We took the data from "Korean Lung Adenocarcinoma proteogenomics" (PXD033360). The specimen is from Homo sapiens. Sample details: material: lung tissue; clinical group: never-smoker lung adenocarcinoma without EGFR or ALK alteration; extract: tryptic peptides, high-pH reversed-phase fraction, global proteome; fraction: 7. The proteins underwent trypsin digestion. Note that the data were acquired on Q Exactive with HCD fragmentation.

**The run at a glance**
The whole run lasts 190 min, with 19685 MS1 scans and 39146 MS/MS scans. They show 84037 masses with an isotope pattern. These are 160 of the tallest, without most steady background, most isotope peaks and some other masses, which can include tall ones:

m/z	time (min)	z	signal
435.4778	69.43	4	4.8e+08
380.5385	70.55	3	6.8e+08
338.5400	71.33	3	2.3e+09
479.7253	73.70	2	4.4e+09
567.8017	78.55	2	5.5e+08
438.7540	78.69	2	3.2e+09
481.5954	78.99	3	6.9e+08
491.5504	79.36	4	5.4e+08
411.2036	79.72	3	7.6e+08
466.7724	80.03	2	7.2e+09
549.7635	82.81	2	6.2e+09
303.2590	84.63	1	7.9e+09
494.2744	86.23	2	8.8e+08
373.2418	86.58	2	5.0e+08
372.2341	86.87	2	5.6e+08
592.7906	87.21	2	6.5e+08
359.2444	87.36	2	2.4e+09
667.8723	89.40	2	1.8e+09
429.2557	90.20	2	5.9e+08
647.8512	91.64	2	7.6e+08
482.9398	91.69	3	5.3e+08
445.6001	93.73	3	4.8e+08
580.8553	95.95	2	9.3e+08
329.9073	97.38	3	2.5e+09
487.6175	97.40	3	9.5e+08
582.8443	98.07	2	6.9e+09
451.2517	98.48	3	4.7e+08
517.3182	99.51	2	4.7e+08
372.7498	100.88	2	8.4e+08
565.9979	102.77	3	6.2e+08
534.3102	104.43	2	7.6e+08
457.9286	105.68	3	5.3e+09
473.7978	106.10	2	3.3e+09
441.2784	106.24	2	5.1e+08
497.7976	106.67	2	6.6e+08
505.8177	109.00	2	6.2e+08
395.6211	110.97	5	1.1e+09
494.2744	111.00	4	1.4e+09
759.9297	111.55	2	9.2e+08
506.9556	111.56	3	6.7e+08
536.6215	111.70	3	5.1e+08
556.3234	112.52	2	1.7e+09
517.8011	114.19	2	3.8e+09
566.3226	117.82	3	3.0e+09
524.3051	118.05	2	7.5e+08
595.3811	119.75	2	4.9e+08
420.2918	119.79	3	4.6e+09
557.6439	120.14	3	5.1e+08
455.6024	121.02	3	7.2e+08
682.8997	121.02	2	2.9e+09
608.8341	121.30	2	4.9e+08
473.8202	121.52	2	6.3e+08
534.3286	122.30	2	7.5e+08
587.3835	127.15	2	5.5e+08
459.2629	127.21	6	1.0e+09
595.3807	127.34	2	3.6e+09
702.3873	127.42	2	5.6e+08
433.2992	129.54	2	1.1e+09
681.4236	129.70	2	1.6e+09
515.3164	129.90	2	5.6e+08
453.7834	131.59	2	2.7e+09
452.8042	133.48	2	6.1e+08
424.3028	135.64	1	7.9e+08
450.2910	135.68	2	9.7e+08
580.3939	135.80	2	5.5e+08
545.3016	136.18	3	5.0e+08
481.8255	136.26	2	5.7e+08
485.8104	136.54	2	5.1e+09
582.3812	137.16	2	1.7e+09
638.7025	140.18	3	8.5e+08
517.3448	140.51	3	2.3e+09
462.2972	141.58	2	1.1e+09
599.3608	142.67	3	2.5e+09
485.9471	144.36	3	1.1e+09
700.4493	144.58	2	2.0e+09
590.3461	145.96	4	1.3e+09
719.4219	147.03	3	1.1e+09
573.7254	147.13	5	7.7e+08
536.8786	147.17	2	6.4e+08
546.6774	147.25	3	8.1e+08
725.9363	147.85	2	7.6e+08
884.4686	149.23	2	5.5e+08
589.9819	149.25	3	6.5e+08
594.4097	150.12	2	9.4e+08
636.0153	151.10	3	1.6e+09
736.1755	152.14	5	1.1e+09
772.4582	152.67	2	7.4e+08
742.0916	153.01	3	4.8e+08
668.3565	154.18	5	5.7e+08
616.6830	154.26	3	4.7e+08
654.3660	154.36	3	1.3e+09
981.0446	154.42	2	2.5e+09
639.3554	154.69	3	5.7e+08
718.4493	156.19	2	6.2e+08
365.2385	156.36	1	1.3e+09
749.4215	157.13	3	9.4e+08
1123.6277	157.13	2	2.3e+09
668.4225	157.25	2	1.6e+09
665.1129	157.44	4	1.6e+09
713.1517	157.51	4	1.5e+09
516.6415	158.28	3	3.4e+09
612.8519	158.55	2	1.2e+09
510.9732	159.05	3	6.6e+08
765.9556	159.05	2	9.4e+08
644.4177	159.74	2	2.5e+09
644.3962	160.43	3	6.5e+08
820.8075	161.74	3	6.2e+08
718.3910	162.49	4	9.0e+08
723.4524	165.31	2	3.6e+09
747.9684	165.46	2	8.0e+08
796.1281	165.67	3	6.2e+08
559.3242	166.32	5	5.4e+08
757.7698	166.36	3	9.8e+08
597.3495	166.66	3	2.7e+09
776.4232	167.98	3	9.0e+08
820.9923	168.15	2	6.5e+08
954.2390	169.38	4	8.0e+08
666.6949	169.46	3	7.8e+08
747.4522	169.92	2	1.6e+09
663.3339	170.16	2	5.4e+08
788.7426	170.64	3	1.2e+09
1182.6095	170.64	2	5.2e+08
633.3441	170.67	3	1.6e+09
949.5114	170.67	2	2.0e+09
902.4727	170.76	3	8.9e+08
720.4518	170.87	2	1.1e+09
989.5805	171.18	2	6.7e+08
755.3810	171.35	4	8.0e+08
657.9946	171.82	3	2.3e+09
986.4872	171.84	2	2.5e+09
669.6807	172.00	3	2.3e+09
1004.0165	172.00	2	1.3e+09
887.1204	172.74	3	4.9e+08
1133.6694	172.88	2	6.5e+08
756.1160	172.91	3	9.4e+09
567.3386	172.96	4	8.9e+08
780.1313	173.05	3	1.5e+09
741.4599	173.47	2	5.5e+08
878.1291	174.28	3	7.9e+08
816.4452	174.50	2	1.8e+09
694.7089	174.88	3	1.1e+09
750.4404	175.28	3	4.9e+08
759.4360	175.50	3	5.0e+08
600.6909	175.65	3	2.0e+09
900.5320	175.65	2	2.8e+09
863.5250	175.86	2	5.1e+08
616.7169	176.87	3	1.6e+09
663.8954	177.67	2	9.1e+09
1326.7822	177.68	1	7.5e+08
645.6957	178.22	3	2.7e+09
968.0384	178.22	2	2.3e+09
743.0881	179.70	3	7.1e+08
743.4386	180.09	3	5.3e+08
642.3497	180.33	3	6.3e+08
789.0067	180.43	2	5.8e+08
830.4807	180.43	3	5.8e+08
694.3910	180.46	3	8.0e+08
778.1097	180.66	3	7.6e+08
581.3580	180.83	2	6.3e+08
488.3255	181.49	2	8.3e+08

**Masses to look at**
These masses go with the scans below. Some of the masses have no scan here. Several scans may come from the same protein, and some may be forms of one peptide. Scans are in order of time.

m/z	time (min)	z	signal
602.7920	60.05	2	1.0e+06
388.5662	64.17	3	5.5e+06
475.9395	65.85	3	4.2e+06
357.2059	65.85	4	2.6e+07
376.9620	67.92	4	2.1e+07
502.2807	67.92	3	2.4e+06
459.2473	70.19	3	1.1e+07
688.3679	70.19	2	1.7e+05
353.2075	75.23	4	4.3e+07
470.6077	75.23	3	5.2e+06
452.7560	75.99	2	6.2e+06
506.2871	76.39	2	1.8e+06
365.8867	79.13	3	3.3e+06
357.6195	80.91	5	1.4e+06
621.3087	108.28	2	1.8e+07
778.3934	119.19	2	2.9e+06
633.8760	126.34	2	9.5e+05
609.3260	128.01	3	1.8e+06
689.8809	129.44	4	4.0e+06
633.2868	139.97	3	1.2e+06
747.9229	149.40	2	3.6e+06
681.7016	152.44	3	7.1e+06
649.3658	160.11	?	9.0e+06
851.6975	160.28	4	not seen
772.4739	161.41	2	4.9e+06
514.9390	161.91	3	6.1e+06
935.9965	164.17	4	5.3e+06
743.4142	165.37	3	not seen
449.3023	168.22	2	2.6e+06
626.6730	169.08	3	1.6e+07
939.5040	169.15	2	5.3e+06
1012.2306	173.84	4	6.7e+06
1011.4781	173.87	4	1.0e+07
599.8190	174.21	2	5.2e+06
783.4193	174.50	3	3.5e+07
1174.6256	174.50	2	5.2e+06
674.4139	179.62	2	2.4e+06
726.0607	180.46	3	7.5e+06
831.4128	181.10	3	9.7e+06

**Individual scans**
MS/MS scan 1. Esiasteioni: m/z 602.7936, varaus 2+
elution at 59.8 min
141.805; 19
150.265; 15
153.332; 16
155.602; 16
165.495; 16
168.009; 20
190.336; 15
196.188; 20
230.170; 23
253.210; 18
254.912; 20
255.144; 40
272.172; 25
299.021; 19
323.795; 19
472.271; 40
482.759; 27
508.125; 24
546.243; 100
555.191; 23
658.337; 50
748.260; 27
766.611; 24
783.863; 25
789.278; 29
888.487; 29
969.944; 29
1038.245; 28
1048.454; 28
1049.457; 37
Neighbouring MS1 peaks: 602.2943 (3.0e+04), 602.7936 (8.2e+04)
Candidates:
  [TMT6plex]-NQADNC[Carbamidomethyl]PR selected as M+1 (0.45)
  anything else (0.55)
From: Cartilage oligomeric matrix protein (COMP, P49747), if the peptide is right
Explained peaks: 230.170 [tag ion], 255.144 [y2-NH3], 272.172 [y2], 472.271 [b2], 546.243 [y4], 658.337 [b4]

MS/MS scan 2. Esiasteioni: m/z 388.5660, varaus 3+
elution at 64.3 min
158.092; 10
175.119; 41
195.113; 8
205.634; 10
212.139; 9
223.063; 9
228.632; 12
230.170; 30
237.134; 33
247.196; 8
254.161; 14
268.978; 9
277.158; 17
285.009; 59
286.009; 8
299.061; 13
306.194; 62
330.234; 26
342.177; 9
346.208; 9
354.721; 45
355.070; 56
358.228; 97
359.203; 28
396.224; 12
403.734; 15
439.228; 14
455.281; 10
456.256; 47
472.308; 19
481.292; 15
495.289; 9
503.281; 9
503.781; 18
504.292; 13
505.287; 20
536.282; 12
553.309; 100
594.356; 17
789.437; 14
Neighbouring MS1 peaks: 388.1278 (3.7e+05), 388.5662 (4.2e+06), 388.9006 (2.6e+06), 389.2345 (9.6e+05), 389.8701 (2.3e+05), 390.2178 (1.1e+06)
Candidates:
  [TMT6plex]-QPRPPPSR (0.99)
From: Adipocyte enhancer-binding protein 1 (AEBP1, Q8IUX7)
Explained peaks: 158.092 [y1-NH3], 175.119 [y1], 195.113 [int. PP], 228.632 [y4++], 230.170 [tag ion], 254.161 [int. PR], 277.158 [y5++], 306.194 [b3++], 330.234 [a1], 342.177 [y3-NH3], 346.208 [b4-NH3++], 354.721 [b4++], 358.228 [b1], 359.203 [y3], 403.734 [y7++], 439.228 [y4-NH3], 455.281 [b2], 456.256 [y4], 495.289 [b7++], 536.282 [y5-NH3], 553.309 [y5], 594.356 [b3-NH3], 789.437 [y7-NH3]

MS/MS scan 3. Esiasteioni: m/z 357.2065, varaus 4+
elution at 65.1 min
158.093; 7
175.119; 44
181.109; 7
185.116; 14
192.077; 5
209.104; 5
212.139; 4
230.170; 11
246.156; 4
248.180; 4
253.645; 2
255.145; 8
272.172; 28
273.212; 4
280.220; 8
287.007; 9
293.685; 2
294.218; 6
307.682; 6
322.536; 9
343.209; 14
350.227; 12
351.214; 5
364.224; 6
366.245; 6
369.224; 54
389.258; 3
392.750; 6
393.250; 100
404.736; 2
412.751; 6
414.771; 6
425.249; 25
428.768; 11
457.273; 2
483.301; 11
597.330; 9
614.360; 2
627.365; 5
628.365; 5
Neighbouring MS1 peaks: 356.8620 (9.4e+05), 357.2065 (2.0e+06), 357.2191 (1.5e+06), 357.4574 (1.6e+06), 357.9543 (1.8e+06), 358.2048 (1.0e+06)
Candidates:
  [TMT6plex]-K[TMT6plex]M[Oxidation]DAHPPR (0.99)
From: Gelsolin (GSN, P06396)
Explained peaks: 158.093 [y1-NH3], 175.119 [y1], 185.116 [y3++], 230.170 [tag ion], 253.645 [y4++], 255.145 [y2-NH3], 272.172 [y2], 294.218 [b1++], 351.214 [y3-H2O], 369.224 [y3], 425.249 [b3++]

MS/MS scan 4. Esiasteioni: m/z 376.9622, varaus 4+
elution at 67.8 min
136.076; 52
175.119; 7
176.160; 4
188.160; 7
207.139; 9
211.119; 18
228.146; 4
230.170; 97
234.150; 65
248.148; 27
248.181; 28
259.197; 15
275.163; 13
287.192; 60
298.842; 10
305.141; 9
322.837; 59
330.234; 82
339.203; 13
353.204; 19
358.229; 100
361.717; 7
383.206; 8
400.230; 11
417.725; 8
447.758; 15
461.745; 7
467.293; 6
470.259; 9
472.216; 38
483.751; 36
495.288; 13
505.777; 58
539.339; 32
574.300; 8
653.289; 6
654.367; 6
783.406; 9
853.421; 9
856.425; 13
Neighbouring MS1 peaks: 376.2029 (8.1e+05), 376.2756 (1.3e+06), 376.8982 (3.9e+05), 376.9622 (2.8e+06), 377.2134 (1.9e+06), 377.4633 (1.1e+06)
Candidates:
  [TMT6plex]-GAHAREDYK[TMT6plex] (0.99)
From: Succinate dehydrogenase [ubiquinone] flavoprotein subunit, mitochondrial (SDHA, P31040)
Explained peaks: 136.076 [immonium Y], 228.146 [int. AR], 230.170 [tag ion], 248.148 [b3++], 259.197 [a1], 287.192 [b1], 322.837 [b7+++], 330.234 [a2], 353.204 [b5-NH3++], 358.229 [b2], 361.717 [b5++], 383.206 [y7+++], 417.725 [b6-NH3++], 461.745 [y5-NH3++], 467.293 [a3], 470.259 [y5++], 472.216 [int. ARED], 483.751 [b7++], 495.288 [b3], 505.777 [y6++], 539.339 [y2], 654.367 [y3], 783.406 [y4]

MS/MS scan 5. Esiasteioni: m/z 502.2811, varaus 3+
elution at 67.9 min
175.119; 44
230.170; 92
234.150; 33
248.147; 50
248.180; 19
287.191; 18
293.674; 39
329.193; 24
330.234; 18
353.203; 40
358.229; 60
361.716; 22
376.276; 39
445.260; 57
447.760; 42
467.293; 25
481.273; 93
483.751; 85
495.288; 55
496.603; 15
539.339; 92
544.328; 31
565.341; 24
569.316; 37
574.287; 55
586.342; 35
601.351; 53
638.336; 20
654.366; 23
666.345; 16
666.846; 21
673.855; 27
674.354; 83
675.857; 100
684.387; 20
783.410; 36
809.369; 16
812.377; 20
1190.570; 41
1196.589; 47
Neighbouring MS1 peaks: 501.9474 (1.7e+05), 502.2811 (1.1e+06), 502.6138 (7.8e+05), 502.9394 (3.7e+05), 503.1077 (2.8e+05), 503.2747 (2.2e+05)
The same neutral mass as scan 4, in a different charge state and at about the same time. The peaks in common include that scan's b2, b3, b3++, b5++, b7++, y2, y3 and y4.
Candidates:
  [TMT6plex]-GAHAREDYK[TMT6plex] (0.99)
From: Succinate dehydrogenase [ubiquinone] flavoprotein subunit, mitochondrial (SDHA, P31040)
Explained peaks: 230.170 [tag ion], 248.147 [b3++], 287.191 [b1], 330.234 [a2], 353.203 [b5-NH3++], 358.229 [b2], 361.716 [b5++], 376.276 [y1], 467.293 [a3], 483.751 [b7++], 495.288 [b3], 496.603 [parent-NH3+++], 539.339 [y2], 654.366 [y3], 783.410 [y4]

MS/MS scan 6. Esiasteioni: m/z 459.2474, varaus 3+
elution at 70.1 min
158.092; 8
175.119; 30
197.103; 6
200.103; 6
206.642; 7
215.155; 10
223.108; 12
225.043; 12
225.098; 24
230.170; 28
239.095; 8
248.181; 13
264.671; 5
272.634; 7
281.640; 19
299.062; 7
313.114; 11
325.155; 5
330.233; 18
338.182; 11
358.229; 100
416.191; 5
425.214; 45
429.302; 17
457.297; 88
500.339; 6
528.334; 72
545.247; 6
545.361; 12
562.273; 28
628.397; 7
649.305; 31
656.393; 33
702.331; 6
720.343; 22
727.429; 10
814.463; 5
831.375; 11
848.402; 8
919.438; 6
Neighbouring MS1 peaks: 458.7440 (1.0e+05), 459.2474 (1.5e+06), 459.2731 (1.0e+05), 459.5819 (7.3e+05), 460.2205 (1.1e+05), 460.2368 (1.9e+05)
Candidates:
  [TMT6plex]-QVAQASHSYR (0.99)
From: Protein SCO2 homolog, mitochondrial (SCO2, O43819)
Explained peaks: 158.092 [y1-NH3], 175.119 [y1], 197.103 [int. SH-CO], 200.103 [int. AQ], 225.098 [int. SH], 230.170 [tag ion], 272.634 [y4-H2O++], 281.640 [y4++], 325.155 [y5++], 330.233 [a1], 338.182 [y2], 358.229 [b1], 416.191 [y7-NH3++], 425.214 [y3], 429.302 [a2], 457.297 [b2], 500.339 [a3], 528.334 [b3], 545.247 [y4-NH3], 562.273 [y4], 628.397 [a4], 649.305 [y5], 656.393 [b4], 702.331 [y6-H2O], 720.343 [y6], 727.429 [b5], 814.463 [b6], 831.375 [y7-NH3], 848.402 [y7], 919.438 [y8]

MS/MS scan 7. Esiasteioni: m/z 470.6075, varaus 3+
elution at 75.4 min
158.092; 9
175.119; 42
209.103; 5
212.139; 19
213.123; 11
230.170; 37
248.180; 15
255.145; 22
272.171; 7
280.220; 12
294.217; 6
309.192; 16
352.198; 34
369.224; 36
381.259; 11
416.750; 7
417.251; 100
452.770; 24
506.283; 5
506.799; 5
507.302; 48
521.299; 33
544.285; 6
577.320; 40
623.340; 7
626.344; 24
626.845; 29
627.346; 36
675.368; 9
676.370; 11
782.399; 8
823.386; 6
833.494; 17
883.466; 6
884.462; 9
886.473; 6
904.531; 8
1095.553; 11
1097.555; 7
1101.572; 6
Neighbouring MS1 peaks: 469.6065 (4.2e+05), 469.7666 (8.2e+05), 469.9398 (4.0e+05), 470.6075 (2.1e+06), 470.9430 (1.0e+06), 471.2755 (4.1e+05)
Relative to scan 3, the neutral mass is about 16.00 Da lighter. Recurring here: scan 3's b1++, y1, y2 and y3. Shifted by that mass, divided by the ion's charge: that scan's b3++ to 417.251.
Candidates:
  [TMT6plex]-K[TMT6plex]MDAHPPR (0.99)
From: Gelsolin (GSN, P06396)
Explained peaks: 158.092 [y1-NH3], 175.119 [y1], 209.103 [int. AH], 230.170 [tag ion], 255.145 [y2-NH3], 272.171 [y2], 294.217 [b1++], 352.198 [y3-NH3], 369.224 [y3], 417.251 [b3++], 452.770 [b4++], 506.283 [y4], 521.299 [b5++], 577.320 [y5], 823.386 [y7], 833.494 [b3], 904.531 [b4]

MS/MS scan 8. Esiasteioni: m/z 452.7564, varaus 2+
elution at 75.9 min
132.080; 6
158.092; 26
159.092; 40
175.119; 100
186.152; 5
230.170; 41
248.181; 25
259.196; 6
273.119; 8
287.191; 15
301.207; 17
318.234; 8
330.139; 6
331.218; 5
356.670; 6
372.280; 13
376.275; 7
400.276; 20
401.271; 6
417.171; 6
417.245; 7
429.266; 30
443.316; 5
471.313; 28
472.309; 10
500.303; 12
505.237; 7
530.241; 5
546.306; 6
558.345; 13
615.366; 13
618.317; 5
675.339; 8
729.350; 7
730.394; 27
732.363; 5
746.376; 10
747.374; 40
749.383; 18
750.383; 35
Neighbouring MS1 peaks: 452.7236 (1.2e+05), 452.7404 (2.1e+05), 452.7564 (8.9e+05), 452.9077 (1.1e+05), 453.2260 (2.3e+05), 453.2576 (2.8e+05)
Candidates:
  [TMT6plex]-GLASGDR (0.99)
From: Nuclear receptor corepressor 2 (NCOR2, Q9Y618) (or a close relative)
Explained peaks: 158.092 [y1-NH3], 175.119 [y1], 230.170 [tag ion], 259.196 [a1], 273.119 [y2-NH3], 287.191 [b1], 330.139 [y3-NH3], 372.280 [a2], 400.276 [b2], 417.171 [y4-NH3], 443.316 [a3], 471.313 [b3], 505.237 [y5], 558.345 [b4], 615.366 [b5], 618.317 [y6], 730.394 [b6]

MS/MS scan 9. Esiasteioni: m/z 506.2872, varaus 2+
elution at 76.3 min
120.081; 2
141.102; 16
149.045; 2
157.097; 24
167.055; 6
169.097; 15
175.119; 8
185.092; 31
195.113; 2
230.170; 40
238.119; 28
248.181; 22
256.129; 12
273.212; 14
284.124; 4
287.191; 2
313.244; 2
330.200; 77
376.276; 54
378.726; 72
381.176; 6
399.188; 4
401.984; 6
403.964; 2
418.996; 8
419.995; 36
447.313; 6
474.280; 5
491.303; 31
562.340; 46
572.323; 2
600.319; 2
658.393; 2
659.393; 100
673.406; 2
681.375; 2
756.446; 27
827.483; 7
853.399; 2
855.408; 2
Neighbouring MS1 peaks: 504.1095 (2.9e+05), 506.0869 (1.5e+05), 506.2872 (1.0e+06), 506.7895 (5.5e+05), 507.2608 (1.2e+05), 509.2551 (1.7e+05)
Candidates:
  SPAPPADK[TMT6plex] (0.99)
From: Nuclear receptor corepressor 2 (NCOR2, Q9Y618)
Explained peaks: 141.102 [int. PA-CO], 157.097 [a2], 169.097 [int. PA], 185.092 [b2], 195.113 [int. PP], 230.170 [tag ion], 238.119 [b3-H2O], 256.129 [b3], 284.124 [int. PAD], 330.200 [y4++], 376.276 [y1], 378.726 [y5++], 381.176 [int. PPAD], 474.280 [y2-NH3], 491.303 [y2], 562.340 [y3], 659.393 [y4], 756.446 [y5], 827.483 [y6]

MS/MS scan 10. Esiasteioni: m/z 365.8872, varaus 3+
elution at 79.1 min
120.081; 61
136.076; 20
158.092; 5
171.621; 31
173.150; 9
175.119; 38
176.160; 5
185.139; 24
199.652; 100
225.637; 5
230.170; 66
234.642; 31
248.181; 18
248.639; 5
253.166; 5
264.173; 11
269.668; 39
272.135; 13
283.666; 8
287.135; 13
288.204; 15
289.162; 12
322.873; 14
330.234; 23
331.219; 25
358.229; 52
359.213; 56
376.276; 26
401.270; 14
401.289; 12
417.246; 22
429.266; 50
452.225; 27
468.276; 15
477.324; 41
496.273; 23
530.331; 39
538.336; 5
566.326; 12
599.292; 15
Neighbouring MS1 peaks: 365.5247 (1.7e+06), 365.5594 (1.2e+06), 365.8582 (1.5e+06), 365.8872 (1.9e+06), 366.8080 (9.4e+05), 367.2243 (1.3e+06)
Candidates:
  [TMT6plex]-QAHILRE (0.85)
  anything else (0.15)
From: Sugar phosphate exchanger 3 (SLC37A3, Q8NCC5)
Explained peaks: 230.170 [tag ion], 283.666 [b3++], 287.135 [y2-NH3], 330.234 [a1], 358.229 [b1], 401.270 [a2], 417.246 [y3], 429.266 [b2], 530.331 [y4], 566.326 [b3]

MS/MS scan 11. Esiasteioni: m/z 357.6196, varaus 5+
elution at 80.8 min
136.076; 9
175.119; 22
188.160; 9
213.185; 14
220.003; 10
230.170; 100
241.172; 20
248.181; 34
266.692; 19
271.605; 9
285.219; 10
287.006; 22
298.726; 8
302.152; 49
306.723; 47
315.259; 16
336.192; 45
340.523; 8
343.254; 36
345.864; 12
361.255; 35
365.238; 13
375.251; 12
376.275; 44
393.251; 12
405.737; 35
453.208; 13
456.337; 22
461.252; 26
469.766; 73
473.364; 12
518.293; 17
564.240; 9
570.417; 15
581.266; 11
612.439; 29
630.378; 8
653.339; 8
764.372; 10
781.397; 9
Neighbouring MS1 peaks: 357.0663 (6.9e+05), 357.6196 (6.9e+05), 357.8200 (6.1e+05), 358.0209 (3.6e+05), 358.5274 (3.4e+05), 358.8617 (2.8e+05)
Candidates:
  [TMT6plex]-IIRHPQYDRK[TMT6plex] (0.99)
From: Serine protease 1 (PRSS1, P07477)
Explained peaks: 136.076 [immonium Y], 230.170 [tag ion], 266.692 [y2++], 306.723 [b3++], 315.259 [a1], 343.254 [b1], 345.864 [y6+++], 375.251 [b4++], 376.275 [y1], 405.737 [y4++], 456.337 [b2], 461.252 [y5-NH3++], 469.766 [y5++], 518.293 [y6++], 612.439 [b3], 630.378 [y3-NH3]

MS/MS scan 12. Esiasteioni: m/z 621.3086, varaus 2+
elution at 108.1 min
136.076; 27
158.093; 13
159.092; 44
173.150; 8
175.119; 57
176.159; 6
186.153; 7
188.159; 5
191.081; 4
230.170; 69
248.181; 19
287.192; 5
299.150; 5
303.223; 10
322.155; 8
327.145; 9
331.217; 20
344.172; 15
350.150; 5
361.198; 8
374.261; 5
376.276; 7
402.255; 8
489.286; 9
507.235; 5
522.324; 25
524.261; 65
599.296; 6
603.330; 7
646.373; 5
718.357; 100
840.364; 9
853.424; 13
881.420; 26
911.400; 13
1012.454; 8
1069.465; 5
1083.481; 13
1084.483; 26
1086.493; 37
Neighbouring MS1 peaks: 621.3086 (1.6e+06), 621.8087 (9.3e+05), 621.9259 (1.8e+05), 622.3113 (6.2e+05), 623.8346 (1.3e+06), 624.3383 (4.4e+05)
Candidates:
  [TMT6plex]-TASGGDYWR (0.99)
From: Adipocyte enhancer-binding protein 1 (AEBP1, Q8IUX7)
Explained peaks: 136.076 [immonium Y], 158.093 [y1-NH3], 159.092 [immonium W], 175.119 [y1], 230.170 [tag ion], 303.223 [a1], 322.155 [int. YW-CO], 331.217 [b1], 344.172 [y2-NH3], 350.150 [int. YW], 361.198 [y2], 374.261 [a2], 402.255 [b2], 489.286 [b3], 507.235 [y3-NH3], 524.261 [y3], 603.330 [b5], 718.357 [b6], 840.364 [y7], 853.424 [a7], 881.420 [b7], 911.400 [y8]

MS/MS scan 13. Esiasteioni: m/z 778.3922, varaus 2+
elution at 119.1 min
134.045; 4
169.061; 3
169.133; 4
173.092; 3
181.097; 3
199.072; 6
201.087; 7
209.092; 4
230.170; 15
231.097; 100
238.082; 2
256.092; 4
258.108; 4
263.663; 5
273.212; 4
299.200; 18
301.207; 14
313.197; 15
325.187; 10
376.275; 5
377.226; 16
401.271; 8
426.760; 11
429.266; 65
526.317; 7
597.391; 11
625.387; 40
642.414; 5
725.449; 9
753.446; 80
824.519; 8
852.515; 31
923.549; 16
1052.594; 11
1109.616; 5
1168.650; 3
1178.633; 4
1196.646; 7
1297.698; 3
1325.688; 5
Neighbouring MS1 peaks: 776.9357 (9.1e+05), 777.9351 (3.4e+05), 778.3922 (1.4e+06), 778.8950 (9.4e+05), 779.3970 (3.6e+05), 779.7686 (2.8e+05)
Candidates:
  [TMT6plex]-AQPVQVAEGSEPD (0.99)
From: Gelsolin (GSN, P06396)
Explained peaks: 134.045 [y1], 173.092 [int. AE-CO], 201.087 [int. AE], 230.170 [tag ion], 231.097 [y2], 258.108 [int. AEG], 273.212 [a1], 301.207 [b1], 325.187 [int. QPV], 401.271 [a2], 429.266 [b2], 526.317 [b3], 597.391 [a4], 625.387 [b4], 725.449 [a5], 753.446 [b5], 824.519 [a6], 852.515 [b6], 923.549 [b7], 1052.594 [b8], 1109.616 [b9], 1168.650 [a10], 1178.633 [b10-H2O], 1196.646 [b10], 1297.698 [a11], 1325.688 [b11]

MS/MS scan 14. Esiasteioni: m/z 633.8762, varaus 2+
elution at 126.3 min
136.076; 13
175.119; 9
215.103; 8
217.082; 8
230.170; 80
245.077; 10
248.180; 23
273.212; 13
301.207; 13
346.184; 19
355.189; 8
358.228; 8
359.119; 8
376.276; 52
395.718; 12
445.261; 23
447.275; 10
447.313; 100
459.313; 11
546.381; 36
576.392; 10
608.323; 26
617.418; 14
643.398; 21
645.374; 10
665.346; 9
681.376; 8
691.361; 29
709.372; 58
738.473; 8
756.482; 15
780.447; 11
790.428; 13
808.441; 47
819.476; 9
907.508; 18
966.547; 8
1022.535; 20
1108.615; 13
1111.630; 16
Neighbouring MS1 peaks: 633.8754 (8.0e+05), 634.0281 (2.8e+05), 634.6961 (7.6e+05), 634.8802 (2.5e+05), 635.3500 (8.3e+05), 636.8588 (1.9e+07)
Candidates:
  [TMT6plex]-AFGGQ[Deamidated]SLK[TMT6plex] (0.80)
  [TMT6plex]-AFDSAVAK[TMT6plex] (0.15)
Another sequence also explains some of the peaks.
From: Succinate dehydrogenase [ubiquinone] flavoprotein subunit, mitochondrial (SDHA, P31040), if the peptide is right
Explained peaks (first sequence): 230.170 [tag ion], 273.212 [a1], 301.207 [b1], 376.276 [y1], 576.392 [y3], 691.361 [b5], 819.476 [y6], 966.547 [y7]

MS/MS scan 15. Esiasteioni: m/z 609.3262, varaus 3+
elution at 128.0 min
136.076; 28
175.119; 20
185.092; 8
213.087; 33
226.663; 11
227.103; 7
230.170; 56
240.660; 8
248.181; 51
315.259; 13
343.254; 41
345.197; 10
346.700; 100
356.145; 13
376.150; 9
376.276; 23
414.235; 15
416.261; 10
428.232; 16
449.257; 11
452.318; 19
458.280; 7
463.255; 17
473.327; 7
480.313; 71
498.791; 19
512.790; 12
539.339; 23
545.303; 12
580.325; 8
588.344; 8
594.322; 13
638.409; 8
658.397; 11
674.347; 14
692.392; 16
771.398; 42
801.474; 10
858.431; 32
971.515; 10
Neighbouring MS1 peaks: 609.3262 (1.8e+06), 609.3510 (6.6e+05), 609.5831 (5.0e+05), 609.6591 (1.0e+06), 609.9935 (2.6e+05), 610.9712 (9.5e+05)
Candidates:
  [TMT6plex]-LHPDYLSPEEIQR (0.99)
From: MICAL-like protein 2 (MICALL2, Q8IY33)
Explained peaks: 136.076 [immonium Y], 175.119 [y1], 185.092 [int. SP], 213.087 [int. PD], 227.103 [int. PE], 230.170 [tag ion], 240.660 [b2++], 315.259 [a1], 343.254 [b1], 346.700 [b4++], 356.145 [int. PEE], 376.150 [int. PDY], 416.261 [y3], 428.232 [b5++], 452.318 [a2], 480.313 [b2], 545.303 [y4], 674.347 [y5], 692.392 [b4], 771.398 [y6], 858.431 [y7], 971.515 [y8]

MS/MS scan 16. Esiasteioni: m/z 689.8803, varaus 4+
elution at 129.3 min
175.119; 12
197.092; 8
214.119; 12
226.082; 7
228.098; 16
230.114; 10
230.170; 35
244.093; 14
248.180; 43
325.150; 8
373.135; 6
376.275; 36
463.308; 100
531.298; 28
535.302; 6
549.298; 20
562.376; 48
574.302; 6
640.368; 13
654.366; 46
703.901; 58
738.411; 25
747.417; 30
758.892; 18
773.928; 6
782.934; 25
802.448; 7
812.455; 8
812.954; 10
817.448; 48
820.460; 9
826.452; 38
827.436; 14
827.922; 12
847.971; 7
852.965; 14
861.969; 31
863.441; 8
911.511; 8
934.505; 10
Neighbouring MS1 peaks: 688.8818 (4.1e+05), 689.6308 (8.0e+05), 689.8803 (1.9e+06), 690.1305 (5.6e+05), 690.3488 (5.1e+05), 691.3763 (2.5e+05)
Candidates:
  [TMT6plex]-SVDNRPQAPLVSASAVNEEVSK[TMT6plex] selected as M+1 (0.99)
From: Brefeldin A-inhibited guanine nucleotide-exchange protein 1 (ARFGEF1, Q9Y6D6)
Explained peaks: 214.119 [int. VN], 226.082 [int. NE-H2O], 230.114 [int. ASA], 230.170 [tag ion], 244.093 [int. NE], 373.135 [int. NEE], 376.275 [y1], 463.308 [y2], 531.298 [b3], 549.298 [b8++], 562.376 [y3], 654.366 [b10++], 703.901 [b11++], 738.411 [b12-H2O++], 747.417 [b12++], 773.928 [b13-H2O++], 782.934 [b13++], 802.448 [y5-H2O], 817.448 [b14-H2O++], 820.460 [y5], 826.452 [b14++], 852.965 [b15-H2O++], 861.969 [b15++], 911.511 [b16++], 934.505 [y6]

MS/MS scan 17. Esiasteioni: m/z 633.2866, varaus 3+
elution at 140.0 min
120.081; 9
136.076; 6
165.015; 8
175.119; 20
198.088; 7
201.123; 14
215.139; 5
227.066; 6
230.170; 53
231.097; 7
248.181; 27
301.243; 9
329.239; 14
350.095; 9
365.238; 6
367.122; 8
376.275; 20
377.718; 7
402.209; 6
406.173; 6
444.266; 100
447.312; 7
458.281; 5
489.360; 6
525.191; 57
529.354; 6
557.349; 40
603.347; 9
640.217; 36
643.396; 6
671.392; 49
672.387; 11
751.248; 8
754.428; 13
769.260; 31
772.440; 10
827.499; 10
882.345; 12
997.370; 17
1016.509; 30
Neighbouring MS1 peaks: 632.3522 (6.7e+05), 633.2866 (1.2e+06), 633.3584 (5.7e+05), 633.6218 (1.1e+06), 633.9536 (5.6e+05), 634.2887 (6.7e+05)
Candidates: unidentified

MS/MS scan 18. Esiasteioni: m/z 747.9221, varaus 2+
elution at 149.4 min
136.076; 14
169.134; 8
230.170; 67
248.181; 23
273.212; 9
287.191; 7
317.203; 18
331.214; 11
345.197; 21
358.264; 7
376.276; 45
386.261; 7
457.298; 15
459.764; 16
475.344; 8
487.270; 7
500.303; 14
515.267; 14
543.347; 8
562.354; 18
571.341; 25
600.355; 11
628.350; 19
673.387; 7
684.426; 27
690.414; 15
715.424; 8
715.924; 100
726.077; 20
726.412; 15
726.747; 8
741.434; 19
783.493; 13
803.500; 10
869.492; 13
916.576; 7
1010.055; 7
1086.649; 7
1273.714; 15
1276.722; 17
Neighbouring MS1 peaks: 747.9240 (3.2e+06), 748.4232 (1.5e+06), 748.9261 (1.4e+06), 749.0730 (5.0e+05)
Candidates:
  [TMT6plex]-DM[Oxidation]SIIQWK[TMT6plex] (0.99)
From: Echinoderm microtubule-associated protein-like 4 (EML4, Q9HC35)
Explained peaks: 230.170 [tag ion], 317.203 [a1], 345.197 [b1], 358.264 [y1-H2O], 376.276 [y1], 515.267 [b3-CH4SO], 562.354 [y2], 628.350 [b4-CH4SO], 673.387 [y3-NH3], 690.414 [y3], 715.924 [parent-CH4SO++], 741.434 [b5-CH4SO], 803.500 [y4], 869.492 [b6-CH4SO], 916.576 [y5], 1086.649 [y7-CH4SO]

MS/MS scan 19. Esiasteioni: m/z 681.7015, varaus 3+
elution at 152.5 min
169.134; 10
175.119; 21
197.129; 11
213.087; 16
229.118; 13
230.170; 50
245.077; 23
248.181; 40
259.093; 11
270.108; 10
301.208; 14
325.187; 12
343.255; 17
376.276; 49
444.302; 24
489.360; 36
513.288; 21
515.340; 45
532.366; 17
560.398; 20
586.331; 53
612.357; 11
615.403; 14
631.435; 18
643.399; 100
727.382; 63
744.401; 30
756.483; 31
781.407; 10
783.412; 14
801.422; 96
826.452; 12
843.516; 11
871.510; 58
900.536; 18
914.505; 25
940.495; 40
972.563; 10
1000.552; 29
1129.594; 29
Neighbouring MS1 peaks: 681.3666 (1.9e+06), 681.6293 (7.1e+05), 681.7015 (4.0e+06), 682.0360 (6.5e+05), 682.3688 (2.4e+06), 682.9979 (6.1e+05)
Candidates:
  [TMT6plex]-LTAQLDEELGGTPVQSR (0.99)
From: Gelsolin (GSN, P06396)
Explained peaks: 169.134 [int. PV-CO], 175.119 [y1], 197.129 [int. PV], 229.118 [int. LD], 230.170 [tag ion], 245.077 [int. DE], 259.093 [int. EE], 325.187 [int. PVQ], 343.255 [b1], 444.302 [b2], 515.340 [b3], 586.331 [y5], 615.403 [a4], 643.399 [b4], 744.401 [y7], 756.483 [b5], 783.412 [y8-H2O], 801.422 [y8], 843.516 [a6], 871.510 [b6], 914.505 [y9], 972.563 [a7], 1000.552 [b7], 1129.594 [b8]

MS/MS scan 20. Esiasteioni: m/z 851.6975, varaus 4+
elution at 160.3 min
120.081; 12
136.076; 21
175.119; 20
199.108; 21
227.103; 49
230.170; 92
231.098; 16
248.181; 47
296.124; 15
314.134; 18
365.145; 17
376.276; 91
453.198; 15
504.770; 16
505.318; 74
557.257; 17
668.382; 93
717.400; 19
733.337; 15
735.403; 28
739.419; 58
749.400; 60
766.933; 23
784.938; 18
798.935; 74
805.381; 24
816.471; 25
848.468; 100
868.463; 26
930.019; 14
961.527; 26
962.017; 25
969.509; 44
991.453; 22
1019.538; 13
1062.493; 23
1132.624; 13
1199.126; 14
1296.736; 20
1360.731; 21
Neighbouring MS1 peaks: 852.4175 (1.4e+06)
Candidates:
  [TMT6plex]-AALAGGTTM[Oxidation]IIDHVVPEPESSLTEAYEK[TMT6plex] (0.90)
From: Dihydropyrimidinase-related protein 3 (DPYSL3, Q14195)
Explained peaks: 136.076 [immonium Y], 199.108 [int. PE-CO], 227.103 [int. PE], 230.170 [tag ion], 231.098 [int. TE], 296.124 [int. PES-H2O], 314.134 [int. PES], 376.276 [y1], 453.198 [int. PEPE], 505.318 [y2], 668.382 [y3], 739.419 [y4], 749.400 [b13++], 798.935 [b14++], 848.468 [b15++], 868.463 [y5], 969.509 [y6], 1019.538 [b9], 1132.624 [b10], 1296.736 [b12-CH4SO], 1360.731 [b12]

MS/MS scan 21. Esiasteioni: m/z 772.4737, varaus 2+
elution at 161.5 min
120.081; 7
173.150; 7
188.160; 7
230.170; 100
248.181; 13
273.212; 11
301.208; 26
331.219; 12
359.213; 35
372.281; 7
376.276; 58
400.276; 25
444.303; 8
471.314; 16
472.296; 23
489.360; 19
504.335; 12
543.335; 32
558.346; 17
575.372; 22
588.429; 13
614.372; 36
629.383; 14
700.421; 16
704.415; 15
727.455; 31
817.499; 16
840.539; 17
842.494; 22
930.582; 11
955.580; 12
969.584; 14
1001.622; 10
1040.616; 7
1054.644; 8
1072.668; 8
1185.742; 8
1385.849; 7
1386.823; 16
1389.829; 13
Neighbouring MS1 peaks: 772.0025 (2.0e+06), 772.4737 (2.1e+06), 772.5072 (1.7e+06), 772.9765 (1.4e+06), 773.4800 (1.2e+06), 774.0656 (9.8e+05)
Candidates:
  [TMT6plex]-ELAALLEAQK[TMT6plex] (0.99)
From: Serine/threonine-protein kinase TAO2 (TAOK2, Q9UL54)
Explained peaks: 230.170 [tag ion], 331.219 [a1], 359.213 [b1], 376.276 [y1], 444.303 [a2], 472.296 [b2], 504.335 [y2], 543.335 [b3], 558.346 [y3-NH3], 575.372 [y3], 614.372 [b4], 704.415 [y4], 727.455 [b5], 817.499 [y5], 840.539 [b6], 930.582 [y6], 969.584 [b7], 1001.622 [y7], 1040.616 [b8], 1054.644 [y8-H2O], 1185.742 [y9]
Another precursor seems to contribute: [TMT6plex]-AVASAAAALVLK[TMT6plex] (2+), giving 400.276 [b2], 471.314 [b3], 489.360 [y2], 588.429 [y3], 629.383 [b5], 700.421 [b6], 842.494 [b8], 955.580 [b9]

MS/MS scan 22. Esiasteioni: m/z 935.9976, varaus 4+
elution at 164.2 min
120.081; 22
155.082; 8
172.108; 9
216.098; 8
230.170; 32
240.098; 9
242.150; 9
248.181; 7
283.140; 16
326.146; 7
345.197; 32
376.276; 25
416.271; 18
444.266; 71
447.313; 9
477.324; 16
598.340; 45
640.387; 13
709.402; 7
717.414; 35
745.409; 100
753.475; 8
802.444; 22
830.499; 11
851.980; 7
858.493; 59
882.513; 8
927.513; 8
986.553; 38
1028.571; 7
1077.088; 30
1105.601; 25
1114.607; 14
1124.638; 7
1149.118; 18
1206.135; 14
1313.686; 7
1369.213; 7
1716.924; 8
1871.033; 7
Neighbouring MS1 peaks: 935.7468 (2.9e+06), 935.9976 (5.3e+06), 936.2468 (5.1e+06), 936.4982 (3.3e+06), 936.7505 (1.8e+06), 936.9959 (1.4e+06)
Candidates:
  [TMT6plex]-DVPGFLQQSQNSGPGQPAVWHRLEELYTK[TMT6plex] selected as M+1 (0.99)
From: 26S proteasome non-ATPase regulatory subunit 13 (PSMD13, Q9UNM6)
Explained peaks: 120.081 [immonium F], 155.082 [int. PG], 216.098 [int. QS], 230.170 [tag ion], 242.150 [int. LQ], 283.140 [int. PGQ], 345.197 [b1], 376.276 [y1], 416.271 [a2], 444.266 [b2], 477.324 [y2], 598.340 [b4], 640.387 [y3], 709.402 [y9++], 717.414 [a5], 745.409 [b5], 753.475 [y4], 802.444 [y10++], 830.499 [a6], 851.980 [y11++], 858.493 [b6], 882.513 [y5], 927.513 [y13-NH3++], 986.553 [b7], 1028.571 [y15++], 1077.088 [y16++], 1105.601 [y17++], 1114.607 [b8], 1124.638 [y7], 1149.118 [y18++], 1206.135 [y19++], 1313.686 [y21++], 1871.033 [y13]

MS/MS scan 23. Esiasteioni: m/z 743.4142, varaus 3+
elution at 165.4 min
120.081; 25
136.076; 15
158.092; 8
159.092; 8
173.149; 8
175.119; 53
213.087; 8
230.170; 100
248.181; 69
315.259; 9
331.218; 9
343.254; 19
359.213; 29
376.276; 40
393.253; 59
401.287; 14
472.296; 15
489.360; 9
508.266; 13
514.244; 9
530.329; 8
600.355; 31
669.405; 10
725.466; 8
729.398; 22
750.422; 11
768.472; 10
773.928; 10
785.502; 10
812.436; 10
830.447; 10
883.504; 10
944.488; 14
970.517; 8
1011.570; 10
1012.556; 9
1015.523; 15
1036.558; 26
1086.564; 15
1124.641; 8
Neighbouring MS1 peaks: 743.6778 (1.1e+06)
Candidates:
  [TMT6plex]-ELQETNAALQDVRELLR selected as M+1 (0.99)
From: Cartilage oligomeric matrix protein (COMP, P49747)
Explained peaks: 158.092 [y1-NH3], 175.119 [y1], 230.170 [tag ion], 331.218 [a1], 359.213 [b1], 393.253 [y6++], 401.287 [y3], 472.296 [b2], 530.329 [y4], 600.355 [b3], 669.405 [y5-NH3], 729.398 [b4], 768.472 [y6-NH3], 785.502 [y6], 812.436 [b5-H2O], 830.447 [b5], 883.504 [y7-NH3], 944.488 [b6], 970.517 [b15++], 1015.523 [b7], 1086.564 [b8], 1124.641 [y9-NH3]

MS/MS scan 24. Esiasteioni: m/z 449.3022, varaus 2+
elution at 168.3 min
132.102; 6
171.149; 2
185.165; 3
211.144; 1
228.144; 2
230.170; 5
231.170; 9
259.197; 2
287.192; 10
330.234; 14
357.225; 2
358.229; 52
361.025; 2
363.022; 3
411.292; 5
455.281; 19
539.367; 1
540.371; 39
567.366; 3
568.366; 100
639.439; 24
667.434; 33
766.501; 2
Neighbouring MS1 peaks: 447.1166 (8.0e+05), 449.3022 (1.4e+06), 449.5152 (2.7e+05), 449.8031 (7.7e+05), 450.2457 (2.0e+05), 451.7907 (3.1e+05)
Candidates:
  [TMT6plex]-GAPLVVI (0.95)
From: Dihydropyrimidinase-related protein 3 (DPYSL3, Q14195) (or a close relative)
Explained peaks: 132.102 [y1], 211.144 [int. PL], 230.170 [tag ion], 231.170 [y2], 259.197 [a1], 287.192 [b1], 358.229 [b2], 455.281 [b3], 540.371 [y5], 568.366 [b4], 639.439 [a5], 667.434 [b5], 766.501 [b6]

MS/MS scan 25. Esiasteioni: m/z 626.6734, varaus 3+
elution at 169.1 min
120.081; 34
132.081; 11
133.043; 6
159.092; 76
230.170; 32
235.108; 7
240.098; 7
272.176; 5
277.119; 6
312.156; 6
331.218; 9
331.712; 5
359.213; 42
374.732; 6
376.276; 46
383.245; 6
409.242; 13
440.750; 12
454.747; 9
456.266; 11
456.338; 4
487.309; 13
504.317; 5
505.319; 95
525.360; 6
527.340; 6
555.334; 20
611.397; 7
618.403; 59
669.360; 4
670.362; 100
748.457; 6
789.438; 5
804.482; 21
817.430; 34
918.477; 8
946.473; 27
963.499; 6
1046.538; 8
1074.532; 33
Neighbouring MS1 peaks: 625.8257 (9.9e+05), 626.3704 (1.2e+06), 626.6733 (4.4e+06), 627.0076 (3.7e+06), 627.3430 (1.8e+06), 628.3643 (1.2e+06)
Candidates:
  [TMT6plex]-EPVDFEQWIEK[TMT6plex] (0.99)
From: Intraflagellar transport protein 25 homolog (IFT25, Q9Y547)
Explained peaks: 120.081 [immonium F], 159.092 [immonium W], 230.170 [tag ion], 277.119 [int. FE], 312.156 [int. PVD], 331.218 [a1], 359.213 [b1], 376.276 [y1], 456.266 [b2], 487.309 [y2-H2O], 505.319 [y2], 527.340 [a3], 555.334 [b3], 618.403 [y3], 670.362 [b4], 789.438 [a5], 804.482 [y4], 817.430 [b5], 918.477 [a6], 946.473 [b6], 1046.538 [a7], 1074.532 [b7]

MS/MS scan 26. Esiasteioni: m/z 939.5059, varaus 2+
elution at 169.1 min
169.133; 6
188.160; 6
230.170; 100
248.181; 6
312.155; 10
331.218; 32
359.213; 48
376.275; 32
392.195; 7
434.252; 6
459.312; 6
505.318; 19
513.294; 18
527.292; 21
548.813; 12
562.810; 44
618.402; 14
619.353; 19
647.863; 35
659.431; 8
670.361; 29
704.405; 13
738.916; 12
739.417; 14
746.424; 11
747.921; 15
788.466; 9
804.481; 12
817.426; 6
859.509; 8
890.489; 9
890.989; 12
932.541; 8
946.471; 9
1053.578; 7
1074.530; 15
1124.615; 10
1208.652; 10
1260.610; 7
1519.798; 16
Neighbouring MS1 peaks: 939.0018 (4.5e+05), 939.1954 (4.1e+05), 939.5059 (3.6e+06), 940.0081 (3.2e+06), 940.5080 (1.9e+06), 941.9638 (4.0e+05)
The same neutral mass as scan 25, in a different charge state and at about the same time. The peaks in common include that scan's b4, b5, b6, b7, y1, y2, y3 and y4.
Candidates:
  [TMT6plex]-EPVDFEQWIEK[TMT6plex] (0.99)
From: Intraflagellar transport protein 25 homolog (IFT25, Q9Y547)
Explained peaks: 230.170 [tag ion], 312.155 [int. PVD], 331.218 [a1], 359.213 [b1], 376.275 [y1], 505.318 [y2], 618.402 [y3], 670.361 [b4], 804.481 [y4], 817.426 [b5], 932.541 [y5], 946.471 [b6], 1074.530 [b7], 1208.652 [y7], 1260.610 [b8], 1519.798 [y10]

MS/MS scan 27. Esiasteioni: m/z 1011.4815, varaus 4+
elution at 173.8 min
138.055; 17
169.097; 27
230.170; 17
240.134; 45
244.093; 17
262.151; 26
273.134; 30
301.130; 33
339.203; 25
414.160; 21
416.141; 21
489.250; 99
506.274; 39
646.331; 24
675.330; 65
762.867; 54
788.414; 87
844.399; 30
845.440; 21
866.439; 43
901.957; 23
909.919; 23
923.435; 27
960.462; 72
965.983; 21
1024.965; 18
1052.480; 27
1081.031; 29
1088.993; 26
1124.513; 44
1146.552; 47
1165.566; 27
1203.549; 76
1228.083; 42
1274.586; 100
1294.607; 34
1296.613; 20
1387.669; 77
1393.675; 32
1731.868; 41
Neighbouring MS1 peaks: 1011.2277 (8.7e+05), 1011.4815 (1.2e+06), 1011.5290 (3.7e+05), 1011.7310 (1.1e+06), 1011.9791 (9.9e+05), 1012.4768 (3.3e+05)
Candidates:
  [TMT6plex]-GSDWLGDQDAIHYMTEQAPAAVVELENYGM[Oxidation]PFSR (0.90)
From: Succinate dehydrogenase [ubiquinone] flavoprotein subunit, mitochondrial (SDHA, P31040)
Explained peaks: 169.097 [int. AP], 230.170 [tag ion], 240.134 [int. APA], 244.093 [int. DQ], 262.151 [y2], 273.134 [int. HY-CO], 301.130 [int. HY], 339.203 [int. PAAV], 416.141 [int. GDQD], 489.250 [b3], 506.274 [y4], 646.331 [y6-CH4SO], 675.330 [b4], 762.867 [b12++], 788.414 [b5], 844.399 [b13++], 845.440 [b6], 909.919 [b14++], 923.435 [y8-CH4SO], 960.462 [b7], 1024.965 [b16++], 1052.480 [y9-CH4SO], 1088.993 [b17++], 1124.513 [b18++], 1165.566 [y10-CH4SO], 1203.549 [b9], 1274.586 [b10], 1294.607 [y11-CH4SO], 1387.669 [b11], 1393.675 [y12-CH4SO], 1731.868 [y16-CH4SO]

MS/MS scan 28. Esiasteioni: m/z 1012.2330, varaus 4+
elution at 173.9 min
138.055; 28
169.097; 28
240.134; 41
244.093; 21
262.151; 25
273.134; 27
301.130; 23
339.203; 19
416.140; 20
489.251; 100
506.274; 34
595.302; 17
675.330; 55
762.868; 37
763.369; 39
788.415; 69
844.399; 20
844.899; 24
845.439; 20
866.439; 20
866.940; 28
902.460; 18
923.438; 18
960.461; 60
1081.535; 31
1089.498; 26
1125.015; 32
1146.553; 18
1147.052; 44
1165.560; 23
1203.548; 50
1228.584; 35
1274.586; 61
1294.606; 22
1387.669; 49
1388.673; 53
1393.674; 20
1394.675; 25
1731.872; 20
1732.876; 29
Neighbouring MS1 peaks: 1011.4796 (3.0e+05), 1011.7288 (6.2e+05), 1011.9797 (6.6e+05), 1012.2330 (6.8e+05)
Candidates:
  [TMT6plex]-GSDWLGDQDAIHYMTEQAPAAVVELENYGM[Oxidation]PFSR selected as M+3 (0.50)
  [TMT6plex]-GSDWLGDQDAIHYM[Oxidation]TEQAPAAVVELENYGMPFSR selected as M+3 (0.25)
  [TMT6plex]-GSDWLGDQDAIHYMTEQ[Deamidated]APAAVVELENYGM[Oxidation]PFSR selected as M+2 (0.05)
  [TMT6plex]-GSDWLGDQDAIHYMTEQAP[Oxidation]AAVVELENYGMPFSR selected as M+3 (0.05)
  anything else (0.15)
From: Succinate dehydrogenase [ubiquinone] flavoprotein subunit, mitochondrial (SDHA, P31040)
Explained peaks (first sequence): 169.097 [int. AP], 240.134 [int. APA], 244.093 [int. DQ], 262.151 [y2], 273.134 [int. HY-CO], 301.130 [int. HY], 339.203 [int. PAAV], 416.140 [int. GDQD], 489.251 [b3], 506.274 [y4], 675.330 [b4], 762.868 [b12++], 763.369 [b12++ M+1], 788.415 [b5], 844.399 [b13++], 844.899 [b13++ M+1], 845.439 [b6], 923.438 [y8-CH4SO], 960.461 [b7], 1165.560 [y10-CH4SO], 1203.548 [b9], 1274.586 [b10], 1294.606 [y11-CH4SO], 1387.669 [b11], 1388.673 [b11 M+1], 1393.674 [y12-CH4SO], 1394.675 [y12-CH4SO M+1], 1731.872 [y16-CH4SO], 1732.876 [y16-CH4SO M+1]

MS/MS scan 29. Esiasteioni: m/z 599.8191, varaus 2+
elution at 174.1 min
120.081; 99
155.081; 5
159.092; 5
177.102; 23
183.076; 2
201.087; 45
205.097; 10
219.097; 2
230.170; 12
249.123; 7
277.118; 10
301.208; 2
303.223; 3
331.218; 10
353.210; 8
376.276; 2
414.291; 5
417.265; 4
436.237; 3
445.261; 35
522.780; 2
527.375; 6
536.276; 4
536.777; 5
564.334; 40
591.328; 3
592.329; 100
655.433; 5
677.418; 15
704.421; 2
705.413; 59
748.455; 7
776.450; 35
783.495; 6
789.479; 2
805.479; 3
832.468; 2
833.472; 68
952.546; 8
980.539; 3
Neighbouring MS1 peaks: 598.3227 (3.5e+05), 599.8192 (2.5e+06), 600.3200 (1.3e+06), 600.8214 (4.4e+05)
Candidates:
  [TMT6plex]-TNFLAGFEA (0.99)
From: ATP synthase F(1) complex subunit alpha, mitochondrial (ATP5F1A, P25705)
Explained peaks: 120.081 [immonium F], 177.102 [int. GF-CO], 201.087 [y2-H2O], 205.097 [int. GF], 219.097 [y2], 230.170 [tag ion], 249.123 [int. FE-CO], 277.118 [int. FE], 303.223 [a1], 331.218 [b1], 417.265 [a2], 445.261 [b2], 564.334 [a3], 592.329 [b3], 677.418 [a4], 705.413 [b4], 748.455 [a5], 776.450 [b5], 805.479 [a6], 833.472 [b6], 952.546 [a7], 980.539 [b7]

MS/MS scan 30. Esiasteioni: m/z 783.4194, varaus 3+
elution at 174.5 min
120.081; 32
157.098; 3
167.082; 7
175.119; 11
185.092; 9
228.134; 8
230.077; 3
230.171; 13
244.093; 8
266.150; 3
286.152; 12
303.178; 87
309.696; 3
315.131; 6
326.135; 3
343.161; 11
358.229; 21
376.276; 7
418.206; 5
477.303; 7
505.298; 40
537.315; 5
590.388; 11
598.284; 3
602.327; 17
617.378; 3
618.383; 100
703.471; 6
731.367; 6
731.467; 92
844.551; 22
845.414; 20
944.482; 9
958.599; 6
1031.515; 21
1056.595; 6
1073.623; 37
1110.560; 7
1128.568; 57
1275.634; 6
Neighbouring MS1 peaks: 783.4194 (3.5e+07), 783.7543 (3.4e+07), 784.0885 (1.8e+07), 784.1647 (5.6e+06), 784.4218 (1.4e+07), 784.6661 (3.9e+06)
Candidates:
  [TMT6plex]-QFLILNDFPSVNEAIDQR (0.99)
From: Mediator of RNA polymerase II transcription subunit 22 (MED22, Q15528)
Explained peaks: 120.081 [immonium F], 157.098 [int. PS-CO], 167.082 [int. PS-H2O], 175.119 [y1], 185.092 [int. PS], 228.134 [int. LN], 230.077 [int. ND], 230.171 [tag ion], 244.093 [int. NE], 266.150 [y4++], 286.152 [y2-NH3], 303.178 [y2], 315.131 [int. NEA], 343.161 [int. LND], 358.229 [b1], 418.206 [y3], 477.303 [a2], 505.298 [b2], 590.388 [a3], 598.284 [int. PSVNEA], 602.327 [y5], 618.383 [b3], 703.471 [a4], 731.367 [y6], 731.467 [b4], 844.551 [b5], 845.414 [y7], 944.482 [y8], 958.599 [b6], 1031.515 [y9], 1056.595 [b7-NH3], 1073.623 [b7], 1110.560 [y10-H2O], 1128.568 [y10], 1275.634 [y11]

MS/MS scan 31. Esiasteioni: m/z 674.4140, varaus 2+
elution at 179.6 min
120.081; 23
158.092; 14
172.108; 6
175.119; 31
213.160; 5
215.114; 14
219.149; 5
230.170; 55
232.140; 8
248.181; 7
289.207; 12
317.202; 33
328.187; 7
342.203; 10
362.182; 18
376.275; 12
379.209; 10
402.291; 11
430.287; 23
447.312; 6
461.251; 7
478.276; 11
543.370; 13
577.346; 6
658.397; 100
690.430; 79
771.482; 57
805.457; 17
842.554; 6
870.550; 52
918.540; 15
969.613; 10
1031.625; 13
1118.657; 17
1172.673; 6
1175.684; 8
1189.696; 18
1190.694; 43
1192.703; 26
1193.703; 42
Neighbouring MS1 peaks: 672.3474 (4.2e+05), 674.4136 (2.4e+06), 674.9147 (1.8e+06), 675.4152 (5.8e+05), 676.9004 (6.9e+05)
Candidates:
  [TMT6plex]-SLLDLVVFGR (0.99)
From: Succinate dehydrogenase [ubiquinone] flavoprotein subunit, mitochondrial (SDHA, P31040)
Explained peaks: 120.081 [immonium F], 158.092 [y1-NH3], 175.119 [y1], 213.160 [int. LV], 215.114 [y2-NH3], 230.170 [tag ion], 232.140 [y2], 289.207 [a1], 317.202 [b1], 328.187 [int. DLV], 342.203 [int. LLD], 362.182 [y3-NH3], 379.209 [y3], 402.291 [a2], 430.287 [b2], 461.251 [y4-NH3], 478.276 [y4], 543.370 [b3], 577.346 [y5], 658.397 [b4], 690.430 [y6], 771.482 [b5], 805.457 [y7], 842.554 [a6], 870.550 [b6], 918.540 [y8], 969.613 [b7], 1031.625 [y9]

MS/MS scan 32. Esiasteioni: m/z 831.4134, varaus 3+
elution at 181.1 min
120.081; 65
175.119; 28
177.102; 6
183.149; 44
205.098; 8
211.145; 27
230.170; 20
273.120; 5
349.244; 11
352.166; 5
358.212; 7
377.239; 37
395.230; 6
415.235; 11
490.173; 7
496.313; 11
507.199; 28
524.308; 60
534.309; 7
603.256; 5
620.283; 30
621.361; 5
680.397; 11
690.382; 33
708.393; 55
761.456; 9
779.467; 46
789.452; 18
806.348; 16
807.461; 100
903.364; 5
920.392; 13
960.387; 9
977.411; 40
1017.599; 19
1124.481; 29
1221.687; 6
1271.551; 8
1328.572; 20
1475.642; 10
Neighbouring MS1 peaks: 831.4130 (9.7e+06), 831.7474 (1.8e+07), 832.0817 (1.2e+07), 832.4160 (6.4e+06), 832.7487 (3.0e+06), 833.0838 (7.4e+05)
Candidates:
  [TMT6plex]-FFPSVPLFGFFGNGEIGC[Carbamidomethyl]DR (0.99)
From: F-box only protein 22 (FBXO22, Q8NEZ5)
Explained peaks: 120.081 [immonium F], 175.119 [y1], 177.102 [int. FG-CO], 183.149 [int. PL-CO], 205.098 [int. FG], 211.145 [int. PL], 230.170 [tag ion], 273.120 [y2-NH3], 349.244 [a1], 352.166 [int. FGF], 358.212 [int. PLF], 377.239 [b1], 415.235 [int. PLFG], 490.173 [y4-NH3], 496.313 [a2], 507.199 [y4], 524.308 [b2], 603.256 [y5-NH3], 620.283 [y5], 621.361 [b3], 680.397 [a4], 690.382 [b4-H2O], 708.393 [b4], 779.467 [a5], 789.452 [b5-H2O], 806.348 [y7], 807.461 [b5], 903.364 [y8-NH3], 920.392 [y8], 960.387 [y9-NH3], 977.411 [y9], 1017.599 [b7], 1124.481 [y10], 1221.687 [b9], 1271.551 [y11], 1328.572 [y12], 1475.642 [y13]

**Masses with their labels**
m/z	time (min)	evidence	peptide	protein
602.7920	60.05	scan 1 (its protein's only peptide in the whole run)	[TMT6plex]-NQADNC[Carbamidomethyl]PR selected as M+1 (only a guess)	COMP, if the peptide is right (rests on one peptide)
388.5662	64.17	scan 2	[TMT6plex]-QPRPPPSR	AEBP1
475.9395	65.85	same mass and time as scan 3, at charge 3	[TMT6plex]-K[TMT6plex]M[Oxidation]DAHPPR	GSN
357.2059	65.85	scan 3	[TMT6plex]-K[TMT6plex]M[Oxidation]DAHPPR	GSN
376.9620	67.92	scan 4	[TMT6plex]-GAHAREDYK[TMT6plex]	SDHA
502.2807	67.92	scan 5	[TMT6plex]-GAHAREDYK[TMT6plex]	SDHA
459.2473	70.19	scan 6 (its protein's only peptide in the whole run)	[TMT6plex]-QVAQASHSYR	SCO2 (rests on one peptide)
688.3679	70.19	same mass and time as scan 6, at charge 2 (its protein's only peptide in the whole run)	[TMT6plex]-QVAQASHSYR	SCO2 (rests on one peptide)
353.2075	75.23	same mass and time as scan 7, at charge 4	[TMT6plex]-K[TMT6plex]MDAHPPR	GSN
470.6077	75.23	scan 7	[TMT6plex]-K[TMT6plex]MDAHPPR	GSN
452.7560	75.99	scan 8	[TMT6plex]-GLASGDR	NCOR2 (or a close relative)
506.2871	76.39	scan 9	SPAPPADK[TMT6plex]	NCOR2
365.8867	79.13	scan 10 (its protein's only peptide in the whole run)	[TMT6plex]-QAHILRE	SLC37A3 (rests on one peptide)
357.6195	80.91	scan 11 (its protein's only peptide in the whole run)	[TMT6plex]-IIRHPQYDRK[TMT6plex]	PRSS1 (rests on one peptide)
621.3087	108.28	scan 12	[TMT6plex]-TASGGDYWR	AEBP1
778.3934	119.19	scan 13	[TMT6plex]-AQPVQVAEGSEPD	GSN
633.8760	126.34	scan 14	[TMT6plex]-AFGGQ[Deamidated]SLK[TMT6plex] (uncertain)	SDHA, if the peptide is right
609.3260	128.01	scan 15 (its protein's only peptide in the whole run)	[TMT6plex]-LHPDYLSPEEIQR	MICALL2 (rests on one peptide)
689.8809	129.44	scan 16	[TMT6plex]-SVDNRPQAPLVSASAVNEEVSK[TMT6plex] selected as M+1	ARFGEF1
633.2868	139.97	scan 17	no label	-
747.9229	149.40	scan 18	[TMT6plex]-DM[Oxidation]SIIQWK[TMT6plex]	EML4
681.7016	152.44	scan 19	[TMT6plex]-LTAQLDEELGGTPVQSR	GSN
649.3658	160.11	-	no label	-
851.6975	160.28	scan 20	[TMT6plex]-AALAGGTTM[Oxidation]IIDHVVPEPESSLTEAYEK[TMT6plex]	DPYSL3
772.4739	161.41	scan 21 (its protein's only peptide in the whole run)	[TMT6plex]-ELAALLEAQK[TMT6plex]	TAOK2 (rests on one peptide)
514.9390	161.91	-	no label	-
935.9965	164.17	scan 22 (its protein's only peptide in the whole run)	[TMT6plex]-DVPGFLQQSQNSGPGQPAVWHRLEELYTK[TMT6plex] selected as M+1	PSMD13 (rests on one peptide)
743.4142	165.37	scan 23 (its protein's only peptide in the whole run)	[TMT6plex]-ELQETNAALQDVRELLR selected as M+1	COMP (rests on one peptide)
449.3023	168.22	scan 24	[TMT6plex]-GAPLVVI	DPYSL3 (or a close relative)
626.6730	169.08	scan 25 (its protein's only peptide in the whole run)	[TMT6plex]-EPVDFEQWIEK[TMT6plex]	IFT25 (rests on one peptide)
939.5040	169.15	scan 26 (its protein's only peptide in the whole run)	[TMT6plex]-EPVDFEQWIEK[TMT6plex]	IFT25 (rests on one peptide)
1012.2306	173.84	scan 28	[TMT6plex]-GSDWLGDQDAIHYMTEQAPAAVVELENYGM[Oxidation]PFSR selected as M+3 (modification uncertain)	SDHA
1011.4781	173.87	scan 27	[TMT6plex]-GSDWLGDQDAIHYMTEQAPAAVVELENYGM[Oxidation]PFSR	SDHA
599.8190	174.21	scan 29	[TMT6plex]-TNFLAGFEA	ATP5F1A
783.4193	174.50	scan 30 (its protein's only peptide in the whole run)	[TMT6plex]-QFLILNDFPSVNEAIDQR	MED22 (rests on one peptide)
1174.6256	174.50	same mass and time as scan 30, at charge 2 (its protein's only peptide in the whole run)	[TMT6plex]-QFLILNDFPSVNEAIDQR	MED22 (rests on one peptide)
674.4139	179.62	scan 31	[TMT6plex]-SLLDLVVFGR	SDHA
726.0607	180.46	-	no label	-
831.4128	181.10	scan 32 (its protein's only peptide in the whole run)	[TMT6plex]-FFPSVPLFGFFGNGEIGC[Carbamidomethyl]DR	FBXO22 (rests on one peptide)

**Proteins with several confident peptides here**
- Scans 2 and 12: 2 peptides of Adipocyte enhancer-binding protein 1 (AEBP1, Q8IUX7). These scans cover residues 255-262 and 936-944 of its 1158 residues.
- Scans 3, 7, 13 and 19: 3 peptides of Gelsolin (GSN, P06396). These scans cover residues 509-525, 627-639 and 661-668 of its 782 residues.
- Scans 4, 5, 27, 28 and 31: 3 peptides of Succinate dehydrogenase [ubiquinone] flavoprotein subunit, mitochondrial (SDHA, P31040). These scans cover residues 129-162, 456-465 and 590-598 of its 664 residues. Scan 14 may belong here too.
- Scans 8 and 9: 2 peptides of Nuclear receptor corepressor 2 (NCOR2, Q9Y618). These scans cover residues 1025-1032 and 2417-2423 of its 2514 residues. 1 of the peptides could also come from a close relative.
- Scans 20 and 24: 2 peptides of Dihydropyrimidinase-related protein 3 (DPYSL3, Q14195). These scans cover residues 95-122 and 441-447 of its 570 residues. 1 of the peptides could also come from a close relative.